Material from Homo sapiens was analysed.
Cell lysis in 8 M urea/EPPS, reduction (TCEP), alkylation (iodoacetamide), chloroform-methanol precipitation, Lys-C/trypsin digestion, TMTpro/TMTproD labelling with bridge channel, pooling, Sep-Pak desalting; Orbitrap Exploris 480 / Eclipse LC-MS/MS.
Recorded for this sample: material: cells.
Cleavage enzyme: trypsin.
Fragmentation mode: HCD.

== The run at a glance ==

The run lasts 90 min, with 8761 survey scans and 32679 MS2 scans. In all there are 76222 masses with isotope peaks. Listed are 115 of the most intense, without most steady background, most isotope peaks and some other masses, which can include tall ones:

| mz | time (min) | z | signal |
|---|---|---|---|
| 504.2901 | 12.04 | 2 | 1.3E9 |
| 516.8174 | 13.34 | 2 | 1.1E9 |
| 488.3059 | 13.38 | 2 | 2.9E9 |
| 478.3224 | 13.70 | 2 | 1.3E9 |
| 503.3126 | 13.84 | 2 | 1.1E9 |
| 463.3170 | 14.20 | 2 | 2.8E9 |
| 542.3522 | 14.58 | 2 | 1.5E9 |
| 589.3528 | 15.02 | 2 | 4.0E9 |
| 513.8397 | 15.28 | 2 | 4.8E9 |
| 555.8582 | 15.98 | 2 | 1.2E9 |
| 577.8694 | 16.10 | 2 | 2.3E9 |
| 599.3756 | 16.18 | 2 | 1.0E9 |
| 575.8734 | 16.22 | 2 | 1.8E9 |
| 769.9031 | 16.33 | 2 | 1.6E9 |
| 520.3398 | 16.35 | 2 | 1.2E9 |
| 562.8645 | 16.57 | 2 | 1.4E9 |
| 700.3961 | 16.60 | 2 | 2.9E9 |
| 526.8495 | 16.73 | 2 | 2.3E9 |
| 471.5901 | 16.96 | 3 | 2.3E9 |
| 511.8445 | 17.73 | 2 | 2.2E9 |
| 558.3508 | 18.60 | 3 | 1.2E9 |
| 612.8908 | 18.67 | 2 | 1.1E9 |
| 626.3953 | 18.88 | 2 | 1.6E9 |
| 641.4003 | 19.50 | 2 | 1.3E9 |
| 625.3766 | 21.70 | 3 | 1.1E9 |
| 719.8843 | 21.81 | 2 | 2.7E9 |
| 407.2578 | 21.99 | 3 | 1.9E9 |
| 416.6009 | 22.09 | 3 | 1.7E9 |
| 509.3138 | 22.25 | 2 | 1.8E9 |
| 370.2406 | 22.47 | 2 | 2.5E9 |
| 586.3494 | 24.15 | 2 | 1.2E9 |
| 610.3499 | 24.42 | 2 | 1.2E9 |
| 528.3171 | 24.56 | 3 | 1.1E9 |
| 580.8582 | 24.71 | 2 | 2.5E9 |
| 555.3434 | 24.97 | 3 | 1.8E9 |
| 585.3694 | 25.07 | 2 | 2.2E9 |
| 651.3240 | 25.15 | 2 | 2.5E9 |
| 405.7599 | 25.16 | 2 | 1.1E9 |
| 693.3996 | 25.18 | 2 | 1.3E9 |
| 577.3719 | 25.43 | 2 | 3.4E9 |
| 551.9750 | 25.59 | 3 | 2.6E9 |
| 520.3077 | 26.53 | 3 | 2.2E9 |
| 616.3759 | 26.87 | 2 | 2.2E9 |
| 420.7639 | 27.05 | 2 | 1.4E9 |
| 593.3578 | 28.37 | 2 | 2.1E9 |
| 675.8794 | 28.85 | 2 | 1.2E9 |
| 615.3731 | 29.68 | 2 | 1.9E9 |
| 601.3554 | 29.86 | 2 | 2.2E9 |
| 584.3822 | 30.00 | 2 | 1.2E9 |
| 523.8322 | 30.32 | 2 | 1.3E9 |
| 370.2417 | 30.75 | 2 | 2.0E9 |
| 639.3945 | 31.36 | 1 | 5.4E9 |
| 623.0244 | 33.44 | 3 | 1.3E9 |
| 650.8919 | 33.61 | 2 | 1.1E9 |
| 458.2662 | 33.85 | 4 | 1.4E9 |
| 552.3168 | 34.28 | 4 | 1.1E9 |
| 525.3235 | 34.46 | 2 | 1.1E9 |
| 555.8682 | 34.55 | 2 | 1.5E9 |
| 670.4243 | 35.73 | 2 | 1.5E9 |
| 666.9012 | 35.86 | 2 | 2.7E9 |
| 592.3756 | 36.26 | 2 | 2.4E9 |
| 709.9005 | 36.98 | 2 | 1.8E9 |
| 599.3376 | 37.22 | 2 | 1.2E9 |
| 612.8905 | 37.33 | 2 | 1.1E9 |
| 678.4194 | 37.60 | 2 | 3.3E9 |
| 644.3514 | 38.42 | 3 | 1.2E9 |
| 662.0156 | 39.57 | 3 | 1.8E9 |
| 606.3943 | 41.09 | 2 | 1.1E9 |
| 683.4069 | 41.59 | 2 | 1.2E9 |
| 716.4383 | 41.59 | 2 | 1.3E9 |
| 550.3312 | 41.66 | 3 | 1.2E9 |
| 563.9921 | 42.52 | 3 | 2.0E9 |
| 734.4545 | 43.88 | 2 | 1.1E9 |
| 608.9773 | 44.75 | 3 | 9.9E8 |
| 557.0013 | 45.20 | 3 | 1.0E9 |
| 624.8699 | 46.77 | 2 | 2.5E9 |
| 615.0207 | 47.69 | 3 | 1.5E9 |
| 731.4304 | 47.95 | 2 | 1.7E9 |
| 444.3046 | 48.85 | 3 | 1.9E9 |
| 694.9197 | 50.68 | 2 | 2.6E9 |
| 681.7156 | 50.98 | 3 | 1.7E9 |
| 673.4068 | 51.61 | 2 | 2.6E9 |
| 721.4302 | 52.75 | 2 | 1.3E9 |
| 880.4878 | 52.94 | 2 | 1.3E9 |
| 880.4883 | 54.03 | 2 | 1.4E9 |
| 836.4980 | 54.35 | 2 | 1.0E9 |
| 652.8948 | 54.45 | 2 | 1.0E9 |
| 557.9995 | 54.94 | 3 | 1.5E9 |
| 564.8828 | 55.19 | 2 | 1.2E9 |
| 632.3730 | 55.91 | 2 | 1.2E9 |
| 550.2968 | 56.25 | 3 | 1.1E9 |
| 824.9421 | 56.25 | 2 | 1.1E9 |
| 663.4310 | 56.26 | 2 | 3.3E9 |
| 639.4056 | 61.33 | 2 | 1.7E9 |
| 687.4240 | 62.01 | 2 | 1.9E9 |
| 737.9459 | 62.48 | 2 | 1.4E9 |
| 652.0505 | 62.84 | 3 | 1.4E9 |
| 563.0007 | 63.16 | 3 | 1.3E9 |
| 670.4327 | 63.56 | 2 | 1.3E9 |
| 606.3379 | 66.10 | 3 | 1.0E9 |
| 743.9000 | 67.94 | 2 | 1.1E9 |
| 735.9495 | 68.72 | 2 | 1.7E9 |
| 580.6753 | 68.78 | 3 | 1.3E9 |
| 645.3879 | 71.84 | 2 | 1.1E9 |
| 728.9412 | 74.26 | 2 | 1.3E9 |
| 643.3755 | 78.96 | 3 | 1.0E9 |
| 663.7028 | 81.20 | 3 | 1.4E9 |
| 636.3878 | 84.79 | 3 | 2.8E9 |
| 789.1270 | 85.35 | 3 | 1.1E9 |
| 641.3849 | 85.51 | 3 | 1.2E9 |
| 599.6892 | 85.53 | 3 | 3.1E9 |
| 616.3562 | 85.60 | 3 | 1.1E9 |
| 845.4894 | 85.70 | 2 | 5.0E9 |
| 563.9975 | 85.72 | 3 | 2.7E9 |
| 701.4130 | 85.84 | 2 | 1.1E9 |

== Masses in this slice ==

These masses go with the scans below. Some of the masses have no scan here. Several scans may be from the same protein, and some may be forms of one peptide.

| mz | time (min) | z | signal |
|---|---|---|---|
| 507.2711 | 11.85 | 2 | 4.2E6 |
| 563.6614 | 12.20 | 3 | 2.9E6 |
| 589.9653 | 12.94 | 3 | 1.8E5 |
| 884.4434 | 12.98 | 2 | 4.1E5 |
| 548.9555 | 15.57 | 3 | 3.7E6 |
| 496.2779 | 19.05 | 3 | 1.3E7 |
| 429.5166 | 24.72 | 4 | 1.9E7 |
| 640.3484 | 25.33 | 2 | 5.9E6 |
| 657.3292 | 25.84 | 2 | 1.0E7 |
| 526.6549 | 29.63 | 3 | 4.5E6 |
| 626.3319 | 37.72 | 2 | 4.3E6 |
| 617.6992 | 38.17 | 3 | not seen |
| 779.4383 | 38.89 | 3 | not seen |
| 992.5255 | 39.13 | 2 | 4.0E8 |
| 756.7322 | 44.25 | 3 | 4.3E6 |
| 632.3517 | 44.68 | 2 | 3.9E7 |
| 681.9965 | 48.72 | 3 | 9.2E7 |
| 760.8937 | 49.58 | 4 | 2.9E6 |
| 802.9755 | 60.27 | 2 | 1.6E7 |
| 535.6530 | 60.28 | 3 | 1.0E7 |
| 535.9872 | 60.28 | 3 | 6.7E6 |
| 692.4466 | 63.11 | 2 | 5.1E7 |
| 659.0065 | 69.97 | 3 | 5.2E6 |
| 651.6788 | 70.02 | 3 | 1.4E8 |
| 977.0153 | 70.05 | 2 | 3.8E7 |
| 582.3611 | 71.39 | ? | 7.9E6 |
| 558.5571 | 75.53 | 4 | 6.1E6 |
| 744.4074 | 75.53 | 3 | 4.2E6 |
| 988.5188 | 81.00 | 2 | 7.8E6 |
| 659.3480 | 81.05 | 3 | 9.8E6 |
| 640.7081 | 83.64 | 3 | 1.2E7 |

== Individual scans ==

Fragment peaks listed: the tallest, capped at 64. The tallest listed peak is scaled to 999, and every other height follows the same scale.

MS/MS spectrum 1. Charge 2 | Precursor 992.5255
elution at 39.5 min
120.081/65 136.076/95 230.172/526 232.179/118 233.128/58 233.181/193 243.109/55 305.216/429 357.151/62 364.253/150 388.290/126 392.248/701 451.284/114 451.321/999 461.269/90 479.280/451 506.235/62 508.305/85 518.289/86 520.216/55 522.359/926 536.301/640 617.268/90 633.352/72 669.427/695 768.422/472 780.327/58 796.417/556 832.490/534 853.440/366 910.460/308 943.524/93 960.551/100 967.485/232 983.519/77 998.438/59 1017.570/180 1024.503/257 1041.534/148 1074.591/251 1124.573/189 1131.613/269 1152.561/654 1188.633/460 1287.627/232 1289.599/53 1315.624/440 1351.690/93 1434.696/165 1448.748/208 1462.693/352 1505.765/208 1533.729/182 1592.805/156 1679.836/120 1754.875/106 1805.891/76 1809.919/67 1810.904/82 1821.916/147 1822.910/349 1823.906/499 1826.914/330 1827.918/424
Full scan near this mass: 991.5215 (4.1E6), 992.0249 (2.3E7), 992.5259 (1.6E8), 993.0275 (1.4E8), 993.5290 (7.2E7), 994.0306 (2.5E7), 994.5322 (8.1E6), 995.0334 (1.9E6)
Annotation: immonium F = 120.081, immonium Y = 136.076, internal GGQ = 243.109, intact tag = 305.216, a1+ = 364.253, b1+ = 392.248, a2+ = 451.284, y1+ = 451.321, b2-H2O+ = 461.269, b2+ = 479.280, a3+ = 508.305, b3-H2O+ = 518.289, y2+ = 522.359, b3+ = 536.301, b4+ = 633.352, y3+ = 669.427, a5+ = 768.422, b5+ = 796.417, y4+ = 832.490, b6+ = 853.440, b7+ = 910.460, y5-NH3+ = 943.524, y5+ = 960.551, b8+ = 967.485, precursor-H2O++ = 983.519, y6+ = 1017.570, b9+ = 1024.503, y7+ = 1074.591, a10+ = 1124.573, y8+ = 1131.613, b10+ = 1152.561, y9+ = 1188.633, a11+ = 1287.627, b11+ = 1315.624, y10+ = 1351.690, a12+ = 1434.696, y11+ = 1448.748, b12+ = 1462.693, y12+ = 1505.765, b13+ = 1533.729, y13+ = 1592.805
Assignment: [+304.2071]-SSGPYGGGGQYFAK[+304.2071]
Est. probability: 99%

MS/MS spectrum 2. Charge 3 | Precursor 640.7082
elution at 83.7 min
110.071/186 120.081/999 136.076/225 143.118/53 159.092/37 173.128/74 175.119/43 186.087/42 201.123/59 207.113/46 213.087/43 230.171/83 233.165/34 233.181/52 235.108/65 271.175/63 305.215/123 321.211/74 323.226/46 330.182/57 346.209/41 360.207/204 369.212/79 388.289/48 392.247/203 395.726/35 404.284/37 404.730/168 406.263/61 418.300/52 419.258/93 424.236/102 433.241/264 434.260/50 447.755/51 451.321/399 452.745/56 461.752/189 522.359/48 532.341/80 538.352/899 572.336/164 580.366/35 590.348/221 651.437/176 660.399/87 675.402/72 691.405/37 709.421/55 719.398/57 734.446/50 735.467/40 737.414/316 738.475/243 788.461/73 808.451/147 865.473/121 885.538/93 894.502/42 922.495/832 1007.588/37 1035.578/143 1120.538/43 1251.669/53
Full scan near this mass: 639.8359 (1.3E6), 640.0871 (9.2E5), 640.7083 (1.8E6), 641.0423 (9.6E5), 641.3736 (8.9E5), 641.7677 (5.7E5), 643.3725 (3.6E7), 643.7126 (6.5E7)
Annotation: immonium F = 120.081, internal SI-CO = 173.128, internal AGG = 186.087, internal SI = 201.123, internal FS-CO = 207.113, internal FS = 235.108, intact tag = 305.215, b1+ = 392.247, y1+ = 451.321, y2+ = 538.352, b3-H2O+ = 572.336, b3+ = 590.348, y3+ = 651.437, a4+ = 709.421, b4-H2O+ = 719.398, b4+ = 737.414, y4+ = 738.475, b5+ = 808.451, b6+ = 865.473, y5+ = 885.538, a7+ = 894.502, b7+ = 922.495, a8+ = 1007.588, b8+ = 1035.578, b10-H2O+ = 1251.669
Assignment: [+304.2071]-SPTFAGGLFSISK[+304.2071]
Est. probability: 99%

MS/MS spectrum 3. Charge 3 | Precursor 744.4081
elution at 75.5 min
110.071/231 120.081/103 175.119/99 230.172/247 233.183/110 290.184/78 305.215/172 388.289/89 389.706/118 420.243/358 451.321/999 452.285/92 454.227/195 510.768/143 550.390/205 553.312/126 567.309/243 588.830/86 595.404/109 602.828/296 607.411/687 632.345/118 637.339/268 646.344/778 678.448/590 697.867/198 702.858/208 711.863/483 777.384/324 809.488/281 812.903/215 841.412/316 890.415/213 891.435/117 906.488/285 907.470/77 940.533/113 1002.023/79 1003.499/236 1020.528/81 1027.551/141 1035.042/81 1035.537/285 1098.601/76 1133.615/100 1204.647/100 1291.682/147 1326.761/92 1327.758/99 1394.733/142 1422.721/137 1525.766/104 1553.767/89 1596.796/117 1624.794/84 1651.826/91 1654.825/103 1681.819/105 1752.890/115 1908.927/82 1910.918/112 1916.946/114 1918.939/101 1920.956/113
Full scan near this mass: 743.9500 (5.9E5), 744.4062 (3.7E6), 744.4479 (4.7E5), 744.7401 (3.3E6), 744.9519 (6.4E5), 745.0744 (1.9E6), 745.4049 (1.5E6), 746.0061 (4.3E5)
Annotation: intact tag = 305.215, b4++ = 389.706, b1+ = 420.243, y1+ = 451.321, b5++ = 454.227, b6++ = 510.768, y2+ = 550.390, b7++ = 567.309, b8++ = 602.828, y3+ = 607.411, b9-H2O++ = 637.339, b9++ = 646.344, y4+ = 678.448, b10-H2O++ = 702.858, b10++ = 711.863, b11++ = 777.384, y5+ = 809.488, b12++ = 812.903, b13++ = 841.412, b5-NH3+ = 890.415, y14++ = 906.488, y6+ = 940.533, b6-NH3+ = 1003.499, b6+ = 1020.528, y7+ = 1027.551, y8+ = 1098.601, b7+ = 1133.615, b8+ = 1204.647, b9+ = 1291.682, a10+ = 1394.733, b10+ = 1422.721, a11+ = 1525.766, b11+ = 1553.767, a12+ = 1596.796, b12+ = 1624.794, b13+ = 1681.819
Assignment: [+304.2071]-DSRDELLASMMAGVK[+304.2071]
Est. probability: 99%

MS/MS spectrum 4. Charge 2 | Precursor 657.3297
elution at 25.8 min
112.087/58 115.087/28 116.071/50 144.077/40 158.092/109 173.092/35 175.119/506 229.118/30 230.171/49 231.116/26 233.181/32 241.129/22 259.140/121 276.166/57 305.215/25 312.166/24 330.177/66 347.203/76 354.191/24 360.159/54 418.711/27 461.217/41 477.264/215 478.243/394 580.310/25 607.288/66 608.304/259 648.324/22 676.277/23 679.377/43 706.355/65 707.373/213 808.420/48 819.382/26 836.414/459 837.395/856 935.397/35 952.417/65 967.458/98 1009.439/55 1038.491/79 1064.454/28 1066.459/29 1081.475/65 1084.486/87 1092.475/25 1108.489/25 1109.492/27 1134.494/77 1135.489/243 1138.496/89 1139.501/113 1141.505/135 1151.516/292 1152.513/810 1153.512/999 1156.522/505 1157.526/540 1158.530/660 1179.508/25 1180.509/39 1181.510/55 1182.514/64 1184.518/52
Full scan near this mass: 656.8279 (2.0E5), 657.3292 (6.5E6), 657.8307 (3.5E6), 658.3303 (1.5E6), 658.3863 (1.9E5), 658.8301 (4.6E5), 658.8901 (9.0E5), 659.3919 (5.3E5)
Annotation: immonium R-NH3 = 112.087, y1-NH3+ = 158.092, internal AT = 173.092, y1+ = 175.119, internal VE = 229.118, internal MV = 231.116, y2-NH3+ = 259.140, y2+ = 276.166, intact tag = 305.215, y3-NH3+ = 330.177, y3+ = 347.203, internal MVE = 360.159, y4-NH3+ = 461.217, b2+ = 477.264, y4+ = 478.243, a3+ = 580.310, y5+ = 607.288, b3+ = 608.304, precursor-H2O++ = 648.324, a4+ = 679.377, y6+ = 706.355, b4+ = 707.373, a5+ = 808.420, y7-H2O+ = 819.382, b5+ = 836.414, y7+ = 837.395, y8-NH3+ = 935.397, y8+ = 952.417, b6+ = 967.458, b7+ = 1038.491
Assignment: [+304.2071]-GDMVEMATR
Est. probability: 99%

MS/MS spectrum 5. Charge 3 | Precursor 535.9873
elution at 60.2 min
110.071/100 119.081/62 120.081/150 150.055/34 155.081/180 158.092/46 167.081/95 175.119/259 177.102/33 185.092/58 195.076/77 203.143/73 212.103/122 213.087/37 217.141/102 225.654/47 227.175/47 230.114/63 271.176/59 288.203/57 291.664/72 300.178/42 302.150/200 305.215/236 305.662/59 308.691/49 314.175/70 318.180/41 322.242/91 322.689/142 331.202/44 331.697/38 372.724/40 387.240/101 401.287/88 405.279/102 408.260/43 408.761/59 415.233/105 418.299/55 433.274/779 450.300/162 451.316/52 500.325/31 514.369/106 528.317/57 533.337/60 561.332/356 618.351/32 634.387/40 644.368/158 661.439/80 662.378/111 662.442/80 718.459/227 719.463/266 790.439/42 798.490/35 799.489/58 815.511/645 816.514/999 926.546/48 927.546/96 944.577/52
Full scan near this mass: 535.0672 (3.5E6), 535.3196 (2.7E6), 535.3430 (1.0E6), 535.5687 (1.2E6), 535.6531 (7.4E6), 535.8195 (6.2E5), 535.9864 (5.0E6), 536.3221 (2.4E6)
Annotation: immonium F = 120.081, internal PG = 155.081, y1-NH3+ = 158.092, y1+ = 175.119, internal QT-H2O = 212.103, internal IL = 227.175, internal QT = 230.114, y2-NH3+ = 271.176, y2+ = 288.203, internal PGF = 302.150, intact tag = 305.215, internal GFI = 318.180, y3+ = 401.287, a1+ = 405.279, y7++ = 408.260, y7++ 13C = 408.761, internal PGFI = 415.233, b1+ = 433.274, y4+ = 514.369, internal PGFIL = 528.317, a2+ = 533.337, b2+ = 561.332, a3+ = 634.387, b3-H2O+ = 644.368, y5+ = 661.439, b3+ = 662.378, y5+ 13C = 662.442, y6+ = 718.459, y6+ 13C = 719.463, b4+ = 790.439, y7-NH3+ = 798.490, y7-NH3+ 13C = 799.489, y7+ = 815.511, y7+ 13C = 816.514, y8-NH3+ = 926.546, y8-NH3+ 13C = 927.546
Assignment: [+304.2071]-QQTQPGFILLR as its M+1 isotope
Est. probability: 99%

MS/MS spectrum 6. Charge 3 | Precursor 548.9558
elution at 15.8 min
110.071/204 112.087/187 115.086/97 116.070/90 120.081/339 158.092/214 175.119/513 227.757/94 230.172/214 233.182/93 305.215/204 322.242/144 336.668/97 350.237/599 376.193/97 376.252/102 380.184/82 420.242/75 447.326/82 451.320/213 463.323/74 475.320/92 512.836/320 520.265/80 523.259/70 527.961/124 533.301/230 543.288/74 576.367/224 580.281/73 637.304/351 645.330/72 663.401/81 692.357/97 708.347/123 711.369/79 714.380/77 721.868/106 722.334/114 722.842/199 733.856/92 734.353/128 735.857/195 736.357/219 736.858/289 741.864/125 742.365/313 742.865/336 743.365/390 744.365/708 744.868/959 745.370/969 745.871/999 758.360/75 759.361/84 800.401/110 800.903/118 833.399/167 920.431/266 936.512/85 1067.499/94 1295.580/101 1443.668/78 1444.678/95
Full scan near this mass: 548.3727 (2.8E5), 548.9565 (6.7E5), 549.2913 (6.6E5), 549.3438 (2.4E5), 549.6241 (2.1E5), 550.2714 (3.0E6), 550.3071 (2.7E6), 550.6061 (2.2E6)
Annotation: none made
Assignment: unknown

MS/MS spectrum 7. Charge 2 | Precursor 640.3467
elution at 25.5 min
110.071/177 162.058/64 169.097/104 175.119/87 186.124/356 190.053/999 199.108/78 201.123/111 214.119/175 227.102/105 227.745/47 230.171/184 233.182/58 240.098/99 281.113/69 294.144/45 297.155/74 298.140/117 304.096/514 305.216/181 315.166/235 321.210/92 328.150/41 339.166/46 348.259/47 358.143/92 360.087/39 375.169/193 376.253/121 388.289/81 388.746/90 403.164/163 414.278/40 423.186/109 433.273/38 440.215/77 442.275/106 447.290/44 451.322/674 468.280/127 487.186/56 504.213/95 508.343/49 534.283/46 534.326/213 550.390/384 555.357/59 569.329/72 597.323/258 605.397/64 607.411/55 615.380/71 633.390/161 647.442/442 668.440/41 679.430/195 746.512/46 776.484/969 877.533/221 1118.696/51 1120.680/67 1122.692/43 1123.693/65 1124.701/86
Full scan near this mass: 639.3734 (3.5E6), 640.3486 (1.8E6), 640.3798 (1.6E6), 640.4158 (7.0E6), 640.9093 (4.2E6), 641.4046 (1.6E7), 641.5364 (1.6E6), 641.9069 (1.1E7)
Annotation: a1+ = 162.058, internal NV-CO = 186.124, b1+ = 190.053, internal TP = 199.108, internal VT = 201.123, internal NV = 214.119, internal PE = 227.102, b2-CH4SO+ = 240.098, internal NVT-H2O = 297.155, b2+ = 304.096, intact tag = 305.216, internal NVT = 315.166, internal TPE = 328.150, b3-CH4SO+ = 339.166, a3+ = 375.169, y4++ = 388.746, b3+ = 403.164, b4-CH4SO+ = 440.215, y1+ = 451.322, b4-NH3+ = 487.186, b4+ = 504.213, y2+ = 550.390, y3+ = 679.430, y4+ = 776.484, y5+ = 877.533
Assignment: [+42.0106]-M[+15.9949]NVTPEVK[+304.2071]
Est. probability: 99%

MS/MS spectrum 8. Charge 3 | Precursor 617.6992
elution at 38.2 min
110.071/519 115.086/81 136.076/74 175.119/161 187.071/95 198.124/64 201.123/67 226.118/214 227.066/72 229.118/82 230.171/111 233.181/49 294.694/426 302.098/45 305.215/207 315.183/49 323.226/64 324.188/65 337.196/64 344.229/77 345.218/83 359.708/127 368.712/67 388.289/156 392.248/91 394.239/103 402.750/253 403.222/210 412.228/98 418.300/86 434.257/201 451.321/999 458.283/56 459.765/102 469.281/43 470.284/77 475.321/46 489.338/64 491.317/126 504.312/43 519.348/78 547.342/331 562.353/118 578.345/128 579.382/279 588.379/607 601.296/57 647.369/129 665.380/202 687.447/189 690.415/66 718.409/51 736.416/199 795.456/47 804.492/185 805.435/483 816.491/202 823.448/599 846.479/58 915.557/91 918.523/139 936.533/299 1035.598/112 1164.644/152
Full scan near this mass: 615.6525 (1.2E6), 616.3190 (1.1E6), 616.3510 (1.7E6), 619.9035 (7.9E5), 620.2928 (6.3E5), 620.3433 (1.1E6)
Annotation: immonium H = 110.071, internal SL = 201.123, internal VE = 229.118, y2++ = 294.694, intact tag = 305.215, y3++ = 344.229, b1+ = 392.248, y1+ = 451.321, y5++ = 458.283, b2+ = 491.317, b3+ = 578.345, y2+ = 588.379, b4-H2O+ = 647.369, b4+ = 665.380, y3+ = 687.447, b5-H2O+ = 718.409, b5+ = 736.416, a6+ = 795.456, b6-H2O+ = 805.435, y4+ = 816.491, b6+ = 823.448, y5+ = 915.557, b7-H2O+ = 918.523, b7+ = 936.533, b8+ = 1035.598, b9+ = 1164.644
Assignment: [+304.2071]-SVSSASLVEVHK[+304.2071]
Est. probability: 99%

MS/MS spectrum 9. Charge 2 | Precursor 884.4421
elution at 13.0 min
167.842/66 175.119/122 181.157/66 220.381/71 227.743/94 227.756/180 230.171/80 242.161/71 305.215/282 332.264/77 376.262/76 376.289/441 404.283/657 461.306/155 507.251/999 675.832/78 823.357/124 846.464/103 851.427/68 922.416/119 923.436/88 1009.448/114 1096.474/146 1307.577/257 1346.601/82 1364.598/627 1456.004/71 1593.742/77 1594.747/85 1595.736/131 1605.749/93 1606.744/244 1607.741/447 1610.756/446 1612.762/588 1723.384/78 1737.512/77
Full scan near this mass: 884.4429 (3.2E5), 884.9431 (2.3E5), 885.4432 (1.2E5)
Annotation: y1+ = 175.119, intact tag = 305.215, a1+ = 376.289, b1+ = 404.283, b2+ = 461.306, y5+ = 507.251, y9+ = 823.357, b7+ = 846.464, y10+ = 922.416, y11+ = 1009.448, y12+ = 1096.474, y15+ = 1307.577, y16-H2O+ = 1346.601, y16+ = 1364.598, b16+ = 1593.742, b16+ 13C = 1594.747
Assignment: [+304.2071]-VGPGGSSVGSGDASSSR
Est. probability: 99%

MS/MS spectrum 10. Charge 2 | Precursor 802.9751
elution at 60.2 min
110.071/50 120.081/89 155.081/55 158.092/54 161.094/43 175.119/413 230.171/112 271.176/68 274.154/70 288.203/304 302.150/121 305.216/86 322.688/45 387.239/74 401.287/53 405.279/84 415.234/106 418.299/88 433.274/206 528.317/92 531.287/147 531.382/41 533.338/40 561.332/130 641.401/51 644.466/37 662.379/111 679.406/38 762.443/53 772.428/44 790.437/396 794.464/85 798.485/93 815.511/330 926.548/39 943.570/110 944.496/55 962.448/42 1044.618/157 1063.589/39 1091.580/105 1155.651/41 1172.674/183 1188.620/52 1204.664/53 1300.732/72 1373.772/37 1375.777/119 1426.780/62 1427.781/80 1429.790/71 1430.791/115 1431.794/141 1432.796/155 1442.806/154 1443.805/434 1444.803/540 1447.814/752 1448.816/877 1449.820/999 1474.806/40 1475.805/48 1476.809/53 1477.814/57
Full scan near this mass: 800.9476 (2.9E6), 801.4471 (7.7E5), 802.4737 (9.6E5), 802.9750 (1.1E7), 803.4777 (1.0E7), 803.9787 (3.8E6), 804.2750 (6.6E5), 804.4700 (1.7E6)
Annotation: immonium F = 120.081, y1-NH3+ = 158.092, y1+ = 175.119, y2-NH3+ = 271.176, y2+ = 288.203, internal PGF = 302.150, intact tag = 305.216, y3+ = 401.287, a1+ = 405.279, internal PGFI = 415.234, b1+ = 433.274, internal PGFIL = 528.317, a2+ = 533.338, b2+ = 561.332, internal PGFILL = 641.401, b3+ = 662.379, a4+ = 762.443, b4-H2O+ = 772.428, b4+ = 790.437, precursor-NH3++ = 794.464, y7-NH3+ = 798.485, y7+ = 815.511, y8-NH3+ = 926.548, y8+ = 943.570, y9+ = 1044.618, a7+ = 1063.589, b7+ = 1091.580, y10-NH3+ = 1155.651, y10+ = 1172.674, b8+ = 1204.664
Assignment: [+304.2071]-QQTQPGFILLR
Est. probability: 99%
Looks chimeric with: [+304.2071]-LLLSGTADGADLR (2+, m/z 803.46): y5+ = 531.287, b2+ = 531.382, b3+ = 644.466, y10+ = 962.448, y12+ = 1188.620, b12+ = 1431.794

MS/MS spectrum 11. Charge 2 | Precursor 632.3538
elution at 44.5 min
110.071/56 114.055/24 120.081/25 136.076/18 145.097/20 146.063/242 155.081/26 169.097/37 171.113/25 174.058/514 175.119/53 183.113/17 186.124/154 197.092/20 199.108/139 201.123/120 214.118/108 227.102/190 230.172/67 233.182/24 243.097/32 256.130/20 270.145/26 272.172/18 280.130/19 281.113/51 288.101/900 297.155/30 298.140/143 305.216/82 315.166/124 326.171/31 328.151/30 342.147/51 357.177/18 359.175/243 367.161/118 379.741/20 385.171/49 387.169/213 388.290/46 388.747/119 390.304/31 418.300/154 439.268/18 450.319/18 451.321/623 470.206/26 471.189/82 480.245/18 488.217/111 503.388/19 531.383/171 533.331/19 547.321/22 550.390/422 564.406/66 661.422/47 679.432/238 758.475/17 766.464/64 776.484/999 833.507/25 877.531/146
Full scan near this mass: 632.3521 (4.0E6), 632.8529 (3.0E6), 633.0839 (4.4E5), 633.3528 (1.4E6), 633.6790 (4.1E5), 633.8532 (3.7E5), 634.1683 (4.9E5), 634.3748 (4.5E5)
Relative to scan 7, this peptide measures about 15.99 Da lighter. The peaks in common include scan 7's y1+, y2+, y3+, y4+, y4++ and y5+. Shifted by that mass: that scan's b3+ to 387.169, b4+ to 488.217.
Annotation: a1+ = 146.063, internal TP-CO = 171.113, b1+ = 174.058, internal VT-H2O = 183.113, internal NV-CO = 186.124, internal TP = 199.108, internal VT = 201.123, internal NV = 214.118, internal PE = 227.102, b2+ = 288.101, internal NVT-H2O = 297.155, intact tag = 305.216, internal NVT = 315.166, internal PEV = 326.171, internal TPE = 328.151, a3+ = 359.175, y4-H2O++ = 379.741, b3+ = 387.169, y4++ = 388.747, y5++ = 439.268, y1+ = 451.321, b4-H2O+ = 470.206, b4-NH3+ = 471.189, b4+ = 488.217, y2+ = 550.390, y3-H2O+ = 661.422, y3+ = 679.432, y4-H2O+ = 758.475, y4+ = 776.484, y5+ = 877.531
Assignment: [+42.0106]-MNVTPEVK[+304.2071]
Est. probability: 99%

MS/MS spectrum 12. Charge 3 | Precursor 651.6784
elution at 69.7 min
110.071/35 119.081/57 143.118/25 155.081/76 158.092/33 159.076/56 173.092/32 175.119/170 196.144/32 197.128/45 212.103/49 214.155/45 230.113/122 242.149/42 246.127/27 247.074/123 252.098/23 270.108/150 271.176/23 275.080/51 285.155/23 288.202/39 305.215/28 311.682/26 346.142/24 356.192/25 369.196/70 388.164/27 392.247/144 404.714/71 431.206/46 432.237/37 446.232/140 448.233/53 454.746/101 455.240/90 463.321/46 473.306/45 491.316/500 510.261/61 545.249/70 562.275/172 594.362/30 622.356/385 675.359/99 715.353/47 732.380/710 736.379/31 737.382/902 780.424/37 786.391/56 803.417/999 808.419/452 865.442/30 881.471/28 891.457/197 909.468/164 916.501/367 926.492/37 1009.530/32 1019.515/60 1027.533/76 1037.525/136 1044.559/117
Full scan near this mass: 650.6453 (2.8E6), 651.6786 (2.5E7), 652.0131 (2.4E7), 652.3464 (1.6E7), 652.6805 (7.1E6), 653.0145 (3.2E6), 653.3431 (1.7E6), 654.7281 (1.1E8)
Annotation: internal AT-H2O = 155.081, y1-NH3+ = 158.092, internal AT = 173.092, y1+ = 175.119, internal TQ-H2O = 212.103, internal QI-CO = 214.155, internal TQ = 230.113, internal QI = 242.149, internal MD = 247.074, y2-NH3+ = 271.176, internal NC[+57.0215] = 275.080, internal GLN = 285.155, y2+ = 288.202, intact tag = 305.215, internal VMD = 346.142, internal AGLN = 356.192, internal LNC[+57.0215] = 388.164, b1+ = 392.247, y3-NH3+ = 431.206, y3+ = 448.233, a2+ = 463.321, b2-H2O+ = 473.306, b2+ = 491.316, y4-NH3+ = 545.249, y4+ = 562.275, a3+ = 594.362, b3+ = 622.356, y5+ = 675.359, y6-NH3+ = 715.353, y6+ = 732.380, b4+ = 737.382, a5+ = 780.424, y7-NH3+ = 786.391, y7+ = 803.417, b5+ = 808.419, a6+ = 881.471, b6-H2O+ = 891.457, b6+ = 909.468, y8+ = 916.501, a7+ = 1009.530, b7-H2O+ = 1019.515, y9-NH3+ = 1027.533, b7+ = 1037.525, y9+ = 1044.559
Assignment: [+304.2071]-SVMDATQIAGLNC[+57.0215]LR
Est. probability: 99%

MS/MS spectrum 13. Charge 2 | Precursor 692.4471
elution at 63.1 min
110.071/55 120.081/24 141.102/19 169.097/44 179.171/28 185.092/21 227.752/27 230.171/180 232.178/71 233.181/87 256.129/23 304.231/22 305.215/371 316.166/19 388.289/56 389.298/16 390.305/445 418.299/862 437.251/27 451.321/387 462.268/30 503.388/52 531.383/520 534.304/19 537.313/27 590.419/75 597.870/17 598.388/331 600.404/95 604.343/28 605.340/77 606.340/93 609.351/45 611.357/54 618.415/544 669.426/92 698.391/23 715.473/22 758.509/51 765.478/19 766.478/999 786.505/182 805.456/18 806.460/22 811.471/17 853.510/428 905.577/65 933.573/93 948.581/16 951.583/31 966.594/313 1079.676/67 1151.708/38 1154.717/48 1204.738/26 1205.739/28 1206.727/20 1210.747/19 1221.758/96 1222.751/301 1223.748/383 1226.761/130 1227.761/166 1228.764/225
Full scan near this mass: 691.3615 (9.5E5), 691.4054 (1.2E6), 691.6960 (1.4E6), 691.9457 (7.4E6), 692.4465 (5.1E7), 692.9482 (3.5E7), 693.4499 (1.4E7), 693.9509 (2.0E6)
Annotation: immonium F = 120.081, internal PA-CO = 141.102, internal PA = 169.097, internal SP = 185.092, internal SPA = 256.129, intact tag = 305.215, internal PAF = 316.166, a1+ = 390.305, b1+ = 418.299, y1+ = 451.321, a2+ = 503.388, b2+ = 531.383, a3+ = 590.419, y2+ = 598.388, b3-H2O+ = 600.404, b3+ = 618.415, y3+ = 669.426, b4+ = 715.473, a5+ = 758.509, y4+ = 766.478, b5+ = 786.505, y5+ = 853.510, a6+ = 905.577, b6+ = 933.573, y6-H2O+ = 948.581, y6+ = 966.594
Assignment: [+304.2071]-ILSPAFK[+304.2071]
Est. probability: 99%

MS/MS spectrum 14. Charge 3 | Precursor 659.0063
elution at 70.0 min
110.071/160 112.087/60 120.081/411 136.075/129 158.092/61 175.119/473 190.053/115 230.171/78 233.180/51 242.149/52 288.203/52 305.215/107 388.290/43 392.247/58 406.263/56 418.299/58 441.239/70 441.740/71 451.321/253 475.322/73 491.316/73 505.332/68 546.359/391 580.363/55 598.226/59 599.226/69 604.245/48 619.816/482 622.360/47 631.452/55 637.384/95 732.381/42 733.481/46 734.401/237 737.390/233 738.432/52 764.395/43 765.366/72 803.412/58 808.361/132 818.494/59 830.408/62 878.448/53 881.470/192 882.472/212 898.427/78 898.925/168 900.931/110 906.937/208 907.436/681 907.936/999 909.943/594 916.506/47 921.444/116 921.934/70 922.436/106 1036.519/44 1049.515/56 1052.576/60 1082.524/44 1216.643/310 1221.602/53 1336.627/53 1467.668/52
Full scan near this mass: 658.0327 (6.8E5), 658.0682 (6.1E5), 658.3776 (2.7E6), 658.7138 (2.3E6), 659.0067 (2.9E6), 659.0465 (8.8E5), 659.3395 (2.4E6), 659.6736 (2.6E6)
Relative to scan 12, this peptide measures about 21.98 Da heavier. Shared peaks include scan 12's b1+, b2+, b3+, y1+, y2+, y6+, y7+ and y8+. Shifted by that mass: that scan's b5+ to 830.408.
Annotation: immonium R-NH3 = 112.087, y1-NH3+ = 158.092, y1+ = 175.119, y2+ = 288.203, intact tag = 305.215, b1+ = 392.247, b2+ = 491.316, b3+ = 622.360, y6+ = 732.381, y7+ = 803.412, b5+ = 830.408, y8+ = 916.506, y11+ = 1216.643, y12-NH3+ = 1336.627, y13-NH3+ = 1467.668
Assignment: [+304.2071]-SVMDATQIAGLNC[+57.0215]LR with a sodium ion in place of a proton (+21.982 Da) (unlocalised)
Est. probability: 90%

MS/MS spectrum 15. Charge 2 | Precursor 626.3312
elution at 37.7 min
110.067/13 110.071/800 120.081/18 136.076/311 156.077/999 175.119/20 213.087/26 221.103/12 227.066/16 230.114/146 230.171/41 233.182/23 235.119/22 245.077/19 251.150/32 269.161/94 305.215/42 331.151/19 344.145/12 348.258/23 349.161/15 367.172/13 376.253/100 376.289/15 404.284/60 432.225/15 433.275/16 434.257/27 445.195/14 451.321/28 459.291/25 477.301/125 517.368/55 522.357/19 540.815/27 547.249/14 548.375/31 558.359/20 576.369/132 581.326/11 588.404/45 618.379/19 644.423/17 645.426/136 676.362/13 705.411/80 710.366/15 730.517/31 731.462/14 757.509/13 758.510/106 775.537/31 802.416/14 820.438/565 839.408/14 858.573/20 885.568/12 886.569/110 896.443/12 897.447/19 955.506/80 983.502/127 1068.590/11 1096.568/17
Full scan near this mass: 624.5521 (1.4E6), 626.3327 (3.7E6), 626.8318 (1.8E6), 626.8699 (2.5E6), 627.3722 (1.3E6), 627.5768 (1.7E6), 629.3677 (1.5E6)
Annotation: immonium H = 110.071, immonium Y = 136.076, y1+ = 156.077, internal ED-H2O = 227.066, internal ED = 245.077, y2-H2O+ = 251.150, y2+ = 269.161, intact tag = 305.215, internal VED = 344.145, a1+ = 348.258, b1+ = 376.253, y3+ = 432.225, internal TVED = 445.195, b2-H2O+ = 459.291, b2+ = 477.301, y4+ = 547.249, a3+ = 548.375, b3-H2O+ = 558.359, b3+ = 576.369, b4+ = 705.411, b5+ = 820.438, a6+ = 955.506, b6+ = 983.502
Assignment: [+304.2071]-ATVEDYLH
Est. probability: 99%

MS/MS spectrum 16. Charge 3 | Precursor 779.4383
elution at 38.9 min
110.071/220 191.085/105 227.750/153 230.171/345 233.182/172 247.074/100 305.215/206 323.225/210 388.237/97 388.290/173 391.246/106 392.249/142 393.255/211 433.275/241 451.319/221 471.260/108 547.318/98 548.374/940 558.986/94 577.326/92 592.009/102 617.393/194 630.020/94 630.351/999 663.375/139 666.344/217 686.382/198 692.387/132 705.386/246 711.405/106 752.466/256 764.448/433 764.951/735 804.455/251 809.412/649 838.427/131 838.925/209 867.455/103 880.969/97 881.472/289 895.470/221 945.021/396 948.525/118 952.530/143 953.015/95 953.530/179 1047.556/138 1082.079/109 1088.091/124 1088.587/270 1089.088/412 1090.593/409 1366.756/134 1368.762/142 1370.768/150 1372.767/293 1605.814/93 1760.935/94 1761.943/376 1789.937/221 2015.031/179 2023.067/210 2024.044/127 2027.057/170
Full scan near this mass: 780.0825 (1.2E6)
Annotation: intact tag = 305.215, b1+ = 433.275, y1+ = 451.319, b2+ = 547.318, y2+ = 548.374, y12++ = 764.448, y12++ 13C = 764.951, b4+ = 809.412, b13++ = 838.427, b13++ 13C = 838.925, y15++ = 952.530, b6-NH3+ = 1047.556
Assignment: [+304.2071]-QNFDVRPQSGANGLPK[+304.2071]
Est. probability: 90%

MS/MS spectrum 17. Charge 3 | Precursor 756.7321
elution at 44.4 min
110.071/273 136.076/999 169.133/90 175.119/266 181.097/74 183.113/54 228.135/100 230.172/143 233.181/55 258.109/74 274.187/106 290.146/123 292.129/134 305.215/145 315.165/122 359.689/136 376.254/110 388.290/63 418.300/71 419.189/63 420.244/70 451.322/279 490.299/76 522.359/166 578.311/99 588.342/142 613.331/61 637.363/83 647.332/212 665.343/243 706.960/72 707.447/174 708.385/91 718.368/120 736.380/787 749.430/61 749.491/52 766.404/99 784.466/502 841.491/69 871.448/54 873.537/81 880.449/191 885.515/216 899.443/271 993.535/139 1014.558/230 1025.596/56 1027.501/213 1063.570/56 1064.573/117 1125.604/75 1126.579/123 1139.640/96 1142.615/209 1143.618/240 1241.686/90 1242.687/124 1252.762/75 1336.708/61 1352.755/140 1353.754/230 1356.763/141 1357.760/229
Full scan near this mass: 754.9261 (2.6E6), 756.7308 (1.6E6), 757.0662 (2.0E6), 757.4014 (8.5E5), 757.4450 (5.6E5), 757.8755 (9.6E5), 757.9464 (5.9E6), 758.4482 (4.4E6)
Annotation: immonium Y = 136.076, y1+ = 175.119, internal QV = 228.135, internal QE = 258.109, y2+ = 274.187, internal YQ = 292.129, intact tag = 305.215, internal VSQ = 315.165, b1+ = 420.244, b3+ = 578.311, y5+ = 588.342, b4-H2O+ = 647.332, b4+ = 665.343, a5+ = 708.385, b5-H2O+ = 718.368, b5+ = 736.380, y7+ = 784.466, a6+ = 871.448, y8+ = 885.515, b6+ = 899.443, y9+ = 1014.558, b7+ = 1027.501, b8+ = 1126.579, y10+ = 1142.615, y10+ 13C = 1143.618, y11+ = 1241.686, y11+ 13C = 1242.687
Assignment: [+304.2071]-DGTSAYQVQETPVSQVVR
Est. probability: 99%

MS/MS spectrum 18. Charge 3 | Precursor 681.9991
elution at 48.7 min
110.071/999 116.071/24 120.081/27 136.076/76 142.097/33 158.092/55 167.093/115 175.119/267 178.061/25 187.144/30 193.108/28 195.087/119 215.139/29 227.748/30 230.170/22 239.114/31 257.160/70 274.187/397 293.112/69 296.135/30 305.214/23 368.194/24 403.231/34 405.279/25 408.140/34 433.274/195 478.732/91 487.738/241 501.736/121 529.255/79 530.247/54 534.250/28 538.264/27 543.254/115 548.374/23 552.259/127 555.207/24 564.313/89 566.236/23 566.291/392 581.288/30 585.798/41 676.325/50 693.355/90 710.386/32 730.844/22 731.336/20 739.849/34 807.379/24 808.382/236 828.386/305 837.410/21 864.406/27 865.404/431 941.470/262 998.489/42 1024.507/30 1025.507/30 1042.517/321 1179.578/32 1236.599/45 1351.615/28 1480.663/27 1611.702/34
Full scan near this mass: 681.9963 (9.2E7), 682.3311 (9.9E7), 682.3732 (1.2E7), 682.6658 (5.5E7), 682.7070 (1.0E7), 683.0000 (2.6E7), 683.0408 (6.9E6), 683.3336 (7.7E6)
Annotation: immonium H = 110.071, immonium F = 120.081, immonium Y = 136.076, y1-NH3+ = 158.092, internal GH-CO = 167.093, y1+ = 175.119, internal TL-CO = 187.144, internal GH = 195.087, internal TL = 215.139, internal HT = 239.114, y2-NH3+ = 257.160, y2+ = 274.187, internal YE = 293.112, internal GHT = 296.135, intact tag = 305.214, y3+ = 403.231, a1+ = 405.279, internal DYE = 408.140, b1+ = 433.274, b6++ = 501.736, b7-H2O++ = 543.254, b7++ = 552.259, internal FDYE = 555.207, b2+ = 564.313, y4+ = 566.291, y9-H2O++ = 581.288, b3+ = 693.355, b10-H2O++ = 730.844, b10-NH3++ = 731.336, b10++ = 739.849, b4+ = 808.382, y6+ = 828.386, a5+ = 837.410, b5+ = 865.404, y7+ = 941.470, y8-H2O+ = 1024.507, y8-H2O+ 13C = 1025.507, y8+ = 1042.517, y9+ = 1179.578, y10+ = 1236.599, y11+ = 1351.615, y12+ = 1480.663, y13+ = 1611.702
Assignment: [+304.2071]-QMEDGHTLFDYEVR
Est. probability: 99%

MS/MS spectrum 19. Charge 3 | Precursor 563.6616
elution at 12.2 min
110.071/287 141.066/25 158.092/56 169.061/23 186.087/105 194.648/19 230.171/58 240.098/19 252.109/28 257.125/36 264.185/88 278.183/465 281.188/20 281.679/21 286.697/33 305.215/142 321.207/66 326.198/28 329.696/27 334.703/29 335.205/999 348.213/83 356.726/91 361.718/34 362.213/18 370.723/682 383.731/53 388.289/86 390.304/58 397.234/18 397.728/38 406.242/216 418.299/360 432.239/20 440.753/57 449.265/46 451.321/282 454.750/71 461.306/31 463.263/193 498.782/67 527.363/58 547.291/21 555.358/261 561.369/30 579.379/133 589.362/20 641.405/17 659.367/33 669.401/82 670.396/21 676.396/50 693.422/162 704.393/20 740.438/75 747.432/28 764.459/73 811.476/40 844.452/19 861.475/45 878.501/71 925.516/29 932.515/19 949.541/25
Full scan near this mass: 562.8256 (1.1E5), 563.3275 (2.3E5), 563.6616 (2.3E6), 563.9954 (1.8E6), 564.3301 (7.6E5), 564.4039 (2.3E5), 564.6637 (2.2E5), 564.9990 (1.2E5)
Annotation: immonium H = 110.071, internal NA-CO = 158.092, internal NA = 186.087, internal HN = 252.109, internal NAA = 257.125, b2++ = 278.183, y2-NH3++ = 281.679, intact tag = 305.215, b3-H2O++ = 326.198, b3++ = 335.205, b4-H2O++ = 361.718, b4-NH3++ = 362.213, b4++ = 370.723, a1+ = 390.304, b5-H2O++ = 397.234, b5-NH3++ = 397.728, b5++ = 406.242, b1+ = 418.299, y1+ = 451.321, b6-NH3++ = 454.750, b6++ = 463.263, b7++ = 498.782, a2+ = 527.363, b8-NH3++ = 547.291, b2+ = 555.358, y2-H2O+ = 561.369, y2+ = 579.379, a3+ = 641.405, b3+ = 669.401, y3-NH3+ = 676.396, y3+ = 693.422, b4+ = 740.438, y4-NH3+ = 747.432, y4+ = 764.459, b5+ = 811.476, y5-NH3+ = 861.475, y5+ = 878.501, b6+ = 925.516, y6-NH3+ = 932.515, y6+ = 949.541
Assignment: [+304.2071]-LHNAANANQK[+304.2071]
Est. probability: 99%

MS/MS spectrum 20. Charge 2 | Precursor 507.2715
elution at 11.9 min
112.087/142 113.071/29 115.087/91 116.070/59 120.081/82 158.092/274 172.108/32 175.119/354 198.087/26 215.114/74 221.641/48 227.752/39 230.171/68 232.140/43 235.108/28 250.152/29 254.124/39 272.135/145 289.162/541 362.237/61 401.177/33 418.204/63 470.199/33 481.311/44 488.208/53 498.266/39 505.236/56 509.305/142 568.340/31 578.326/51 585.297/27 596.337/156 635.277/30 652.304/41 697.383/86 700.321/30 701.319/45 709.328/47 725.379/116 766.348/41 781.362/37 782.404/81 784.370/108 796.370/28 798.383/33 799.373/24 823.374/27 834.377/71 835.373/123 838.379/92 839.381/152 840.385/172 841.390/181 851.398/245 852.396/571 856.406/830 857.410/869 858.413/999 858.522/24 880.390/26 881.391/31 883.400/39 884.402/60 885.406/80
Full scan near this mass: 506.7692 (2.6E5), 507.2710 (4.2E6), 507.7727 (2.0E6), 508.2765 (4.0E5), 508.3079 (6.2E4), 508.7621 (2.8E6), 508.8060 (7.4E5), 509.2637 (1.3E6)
Annotation: immonium R-NH3 = 112.087, immonium F = 120.081, y1-NH3+ = 158.092, y1+ = 175.119, y2-NH3+ = 215.114, y2+ = 232.140, y3-NH3+ = 272.135, y3+ = 289.162, b1+ = 362.237, y4-NH3+ = 401.177, y4+ = 418.204, a2+ = 481.311, y5-NH3+ = 488.208, precursor-H2O++ = 498.266, y5+ = 505.236, b2+ = 509.305, a3+ = 568.340, b3-H2O+ = 578.326, b3+ = 596.337, y6-NH3+ = 635.277, y6+ = 652.304, a4+ = 697.383, b4+ = 725.379, b5+ = 782.404
Assignment: [+304.2071]-GFSEGGR
Est. probability: 99%

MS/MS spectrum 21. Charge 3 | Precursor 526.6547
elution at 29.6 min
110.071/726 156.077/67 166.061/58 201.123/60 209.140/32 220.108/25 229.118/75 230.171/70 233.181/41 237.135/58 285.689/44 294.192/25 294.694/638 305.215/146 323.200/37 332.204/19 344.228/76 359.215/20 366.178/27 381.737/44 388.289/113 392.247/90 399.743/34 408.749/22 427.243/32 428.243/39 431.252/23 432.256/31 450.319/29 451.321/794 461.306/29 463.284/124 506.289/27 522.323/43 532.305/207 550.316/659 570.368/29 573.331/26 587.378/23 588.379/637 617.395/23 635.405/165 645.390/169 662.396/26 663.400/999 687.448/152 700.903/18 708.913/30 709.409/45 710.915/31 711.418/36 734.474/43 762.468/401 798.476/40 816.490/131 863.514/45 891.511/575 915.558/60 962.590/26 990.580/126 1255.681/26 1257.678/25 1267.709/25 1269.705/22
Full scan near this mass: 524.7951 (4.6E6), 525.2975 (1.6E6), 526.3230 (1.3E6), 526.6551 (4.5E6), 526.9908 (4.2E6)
Compared with scan 8, this peptide measures about 273.13 Da lighter. The peaks in common include that scan's b1+, y1+, y2+, y2++, y3+, y3++, y4+ and y5+. Shifted by that mass: that scan's b5+ to 463.284 (b2+ here), b6+ to 550.316 (b3+ here), b7+ to 663.400 (b4+ here), b8+ to 762.468 (b5+ here), b9+ to 891.511 (b6+ here).
Annotation: immonium H = 110.071, internal SL = 201.123, internal VH-CO = 209.140, internal VE = 229.118, internal VH = 237.135, y2++ = 294.694, intact tag = 305.215, y3++ = 344.228, internal EVH = 366.178, b1+ = 392.247, y4-H2O++ = 399.743, y4++ = 408.749, y1+ = 451.321, b2+ = 463.284, a3+ = 522.323, b3-H2O+ = 532.305, b3+ = 550.316, y2-H2O+ = 570.368, y2+ = 588.379, a4+ = 635.405, b4-H2O+ = 645.390, b4+ = 663.400, y3+ = 687.448, a5+ = 734.474, b5+ = 762.468, y4-H2O+ = 798.476, y4+ = 816.490, a6+ = 863.514, b6+ = 891.511, y5+ = 915.558, a7+ = 962.590, b7+ = 990.580
Assignment: [+304.2071]-SASLVEVHK[+304.2071]
Est. probability: 99%

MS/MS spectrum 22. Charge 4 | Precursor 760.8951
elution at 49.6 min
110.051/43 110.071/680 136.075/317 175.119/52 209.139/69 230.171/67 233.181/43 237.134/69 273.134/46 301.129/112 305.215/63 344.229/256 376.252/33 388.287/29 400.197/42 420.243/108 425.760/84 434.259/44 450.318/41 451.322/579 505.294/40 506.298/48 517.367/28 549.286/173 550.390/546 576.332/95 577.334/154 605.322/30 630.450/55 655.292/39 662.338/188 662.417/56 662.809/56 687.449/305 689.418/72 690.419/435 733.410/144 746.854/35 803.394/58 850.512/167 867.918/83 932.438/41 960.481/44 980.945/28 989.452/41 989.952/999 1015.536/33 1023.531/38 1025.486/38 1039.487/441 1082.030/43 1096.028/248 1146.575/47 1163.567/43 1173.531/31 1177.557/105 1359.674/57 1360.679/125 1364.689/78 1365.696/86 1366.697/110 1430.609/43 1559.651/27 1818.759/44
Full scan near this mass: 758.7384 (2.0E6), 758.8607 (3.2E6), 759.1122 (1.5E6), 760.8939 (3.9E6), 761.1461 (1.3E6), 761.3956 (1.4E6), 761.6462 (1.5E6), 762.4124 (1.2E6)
Annotation: immonium H = 110.071, immonium Y = 136.075, internal HV-CO = 209.139, internal HV = 237.134, internal YH-CO = 273.134, internal YH = 301.129, intact tag = 305.215, y3++ = 344.229, internal YHV = 400.197, b1+ = 420.243, y4++ = 425.760, y1+ = 451.322, b2+ = 549.286, y2+ = 550.390, internal PALEED = 655.292, b9++ = 662.809, y3+ = 687.449, b11++ = 746.854, b12++ = 803.394, y4+ = 850.512, b13++ = 867.918, b14++ = 932.438, b15-H2O++ = 980.945, b15++ = 989.952, b16++ = 1039.487, b17++ = 1096.028, b18++ = 1177.557
Assignment: [+304.2071]-DEPC[+57.0215]SSTSRPALEEDVIYHVK[+304.2071]
Est. probability: 99%

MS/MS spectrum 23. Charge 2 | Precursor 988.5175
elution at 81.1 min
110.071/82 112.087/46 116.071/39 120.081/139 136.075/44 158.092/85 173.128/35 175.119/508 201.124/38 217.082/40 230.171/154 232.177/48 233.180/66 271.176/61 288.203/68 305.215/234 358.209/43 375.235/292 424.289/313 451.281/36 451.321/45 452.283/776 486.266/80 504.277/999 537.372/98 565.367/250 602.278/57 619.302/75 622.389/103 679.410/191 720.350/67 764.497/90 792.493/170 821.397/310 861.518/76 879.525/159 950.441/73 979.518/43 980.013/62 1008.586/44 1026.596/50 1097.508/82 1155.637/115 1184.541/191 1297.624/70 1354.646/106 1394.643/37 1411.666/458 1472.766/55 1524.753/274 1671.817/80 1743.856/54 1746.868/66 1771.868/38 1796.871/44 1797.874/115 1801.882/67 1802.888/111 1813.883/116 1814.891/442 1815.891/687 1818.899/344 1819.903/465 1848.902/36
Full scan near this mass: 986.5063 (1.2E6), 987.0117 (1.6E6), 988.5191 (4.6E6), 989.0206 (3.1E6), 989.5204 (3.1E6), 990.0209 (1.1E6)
Annotation: immonium R-NH3 = 112.087, immonium F = 120.081, y1-NH3+ = 158.092, internal LS-CO = 173.128, y1+ = 175.119, internal LS = 201.124, internal TD = 217.082, y2-NH3+ = 271.176, y2+ = 288.203, intact tag = 305.215, y3-NH3+ = 358.209, y3+ = 375.235, a1+ = 424.289, b1+ = 452.283, y4-H2O+ = 486.266, y4+ = 504.277, a2+ = 537.372, b2+ = 565.367, y5-NH3+ = 602.278, y5+ = 619.302, b3+ = 622.389, b4+ = 679.410, y6+ = 720.350, a5+ = 764.497, b5+ = 792.493, y7+ = 821.397, b6-H2O+ = 861.518, b6+ = 879.525, y8+ = 950.441, precursor-H2O++ = 979.518, precursor-H2O++ 13C = 980.013, b7-H2O+ = 1008.586, b7+ = 1026.596, y9+ = 1097.508, b8+ = 1155.637, y10+ = 1184.541, y11+ = 1297.624, y12+ = 1354.646, y13-NH3+ = 1394.643, y13+ = 1411.666, b11+ = 1472.766, y14+ = 1524.753
Assignment: [+304.2071]-FIGGLSFETTDESLR
Est. probability: 99%

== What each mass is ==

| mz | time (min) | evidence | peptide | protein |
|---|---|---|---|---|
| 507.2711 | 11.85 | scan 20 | [+304.2071]-GFSEGGR | ARLN |
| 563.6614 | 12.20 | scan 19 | [+304.2071]-LHNAANANQK[+304.2071] | CNOT3 |
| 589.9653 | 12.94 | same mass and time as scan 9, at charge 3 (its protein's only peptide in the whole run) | [+304.2071]-VGPGGSSVGSGDASSSR | TRIM41 (rests on one peptide) |
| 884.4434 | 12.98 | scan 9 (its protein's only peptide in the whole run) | [+304.2071]-VGPGGSSVGSGDASSSR | TRIM41 (rests on one peptide) |
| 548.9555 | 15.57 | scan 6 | no label | - |
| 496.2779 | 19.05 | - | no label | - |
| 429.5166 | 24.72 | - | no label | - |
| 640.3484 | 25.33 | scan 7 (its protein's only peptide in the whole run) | [+42.0106]-M[+15.9949]NVTPEVK[+304.2071] | GPATCH4 (rests on one peptide) |
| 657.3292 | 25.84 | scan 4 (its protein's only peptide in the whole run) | [+304.2071]-GDMVEMATR | R3HCC1 (rests on one peptide) |
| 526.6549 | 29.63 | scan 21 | [+304.2071]-SASLVEVHK[+304.2071] | HSPA4 |
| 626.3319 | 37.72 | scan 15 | [+304.2071]-ATVEDYLH | RANBP9 |
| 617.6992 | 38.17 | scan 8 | [+304.2071]-SVSSASLVEVHK[+304.2071] | HSPA4 |
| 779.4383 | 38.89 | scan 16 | [+304.2071]-QNFDVRPQSGANGLPK[+304.2071] | ARLN |
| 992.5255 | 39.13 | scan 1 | [+304.2071]-SSGPYGGGGQYFAK[+304.2071] | HNRNPA1 (or a close relative) |
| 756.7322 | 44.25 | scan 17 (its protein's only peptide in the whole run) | [+304.2071]-DGTSAYQVQETPVSQVVR | N4BP2 (rests on one peptide) |
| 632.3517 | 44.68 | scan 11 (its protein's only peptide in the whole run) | [+42.0106]-MNVTPEVK[+304.2071] | GPATCH4 (rests on one peptide) |
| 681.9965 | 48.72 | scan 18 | [+304.2071]-QMEDGHTLFDYEVR | UHRF1 |
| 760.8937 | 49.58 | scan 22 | [+304.2071]-DEPC[+57.0215]SSTSRPALEEDVIYHVK[+304.2071] | UHRF1 |
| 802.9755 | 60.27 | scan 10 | [+304.2071]-QQTQPGFILLR | TELO2 |
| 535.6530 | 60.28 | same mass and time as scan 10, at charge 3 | [+304.2071]-QQTQPGFILLR | TELO2 |
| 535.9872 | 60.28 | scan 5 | [+304.2071]-QQTQPGFILLR as its M+1 isotope | TELO2 |
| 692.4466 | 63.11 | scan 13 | [+304.2071]-ILSPAFK[+304.2071] | HSPA4 (or a close relative) |
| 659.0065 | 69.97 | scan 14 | [+304.2071]-SVMDATQIAGLNC[+57.0215]LR with a sodium ion in place of a proton (+21.982 Da); the site is not settled | HSPA4 |
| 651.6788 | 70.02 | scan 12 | [+304.2071]-SVMDATQIAGLNC[+57.0215]LR | HSPA4 |
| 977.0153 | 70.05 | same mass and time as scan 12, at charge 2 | [+304.2071]-SVMDATQIAGLNC[+57.0215]LR | HSPA4 |
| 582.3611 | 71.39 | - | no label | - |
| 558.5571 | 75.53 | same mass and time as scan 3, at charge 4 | [+304.2071]-DSRDELLASMMAGVK[+304.2071] | TELO2 |
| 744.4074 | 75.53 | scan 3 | [+304.2071]-DSRDELLASMMAGVK[+304.2071] | TELO2 |
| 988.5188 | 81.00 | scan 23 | [+304.2071]-FIGGLSFETTDESLR | HNRNPA1 (or a close relative) |
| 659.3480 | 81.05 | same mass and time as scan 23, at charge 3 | [+304.2071]-FIGGLSFETTDESLR | HNRNPA1 (or a close relative) |
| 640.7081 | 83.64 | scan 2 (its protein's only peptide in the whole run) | [+304.2071]-SPTFAGGLFSISK[+304.2071] | GALNT6 (rests on one peptide) |

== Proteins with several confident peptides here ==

- Scans 1 and 23: 2 peptides of Heterogeneous nuclear ribonucleoprotein A1 (HNRNPA1, P09651). These scans cover residues 17-31 and 337-350 of its 372 residues. Each could also come from a close relative.
- Scans 3, 5 and 10: 2 peptides of Telomere length regulation protein TEL2 homolog (TELO2, Q9Y4R8). These scans cover residues 143-153 and 378-392 of its 837 residues.
- Scans 8, 12, 13, 14 and 21: 4 peptides of Heat shock 70 kDa protein 4 (HSPA4, P34932). These scans cover residues 155-169, 382-388 and 491-502 of its 840 residues. 1 of the peptides could also come from a close relative.
- Scans 16 and 20: 2 peptides of Sarcoplasmic/endoplasmic reticulum calcium ATPase regulator ARLN (ARLN, Q8WVX3). These scans cover residues 19-41 of its 66 residues.
- Scans 18 and 22: 2 peptides of E3 ubiquitin-protein ligase UHRF1 (UHRF1, Q96T88). These scans cover residues 51-64 and 167-187 of its 793 residues.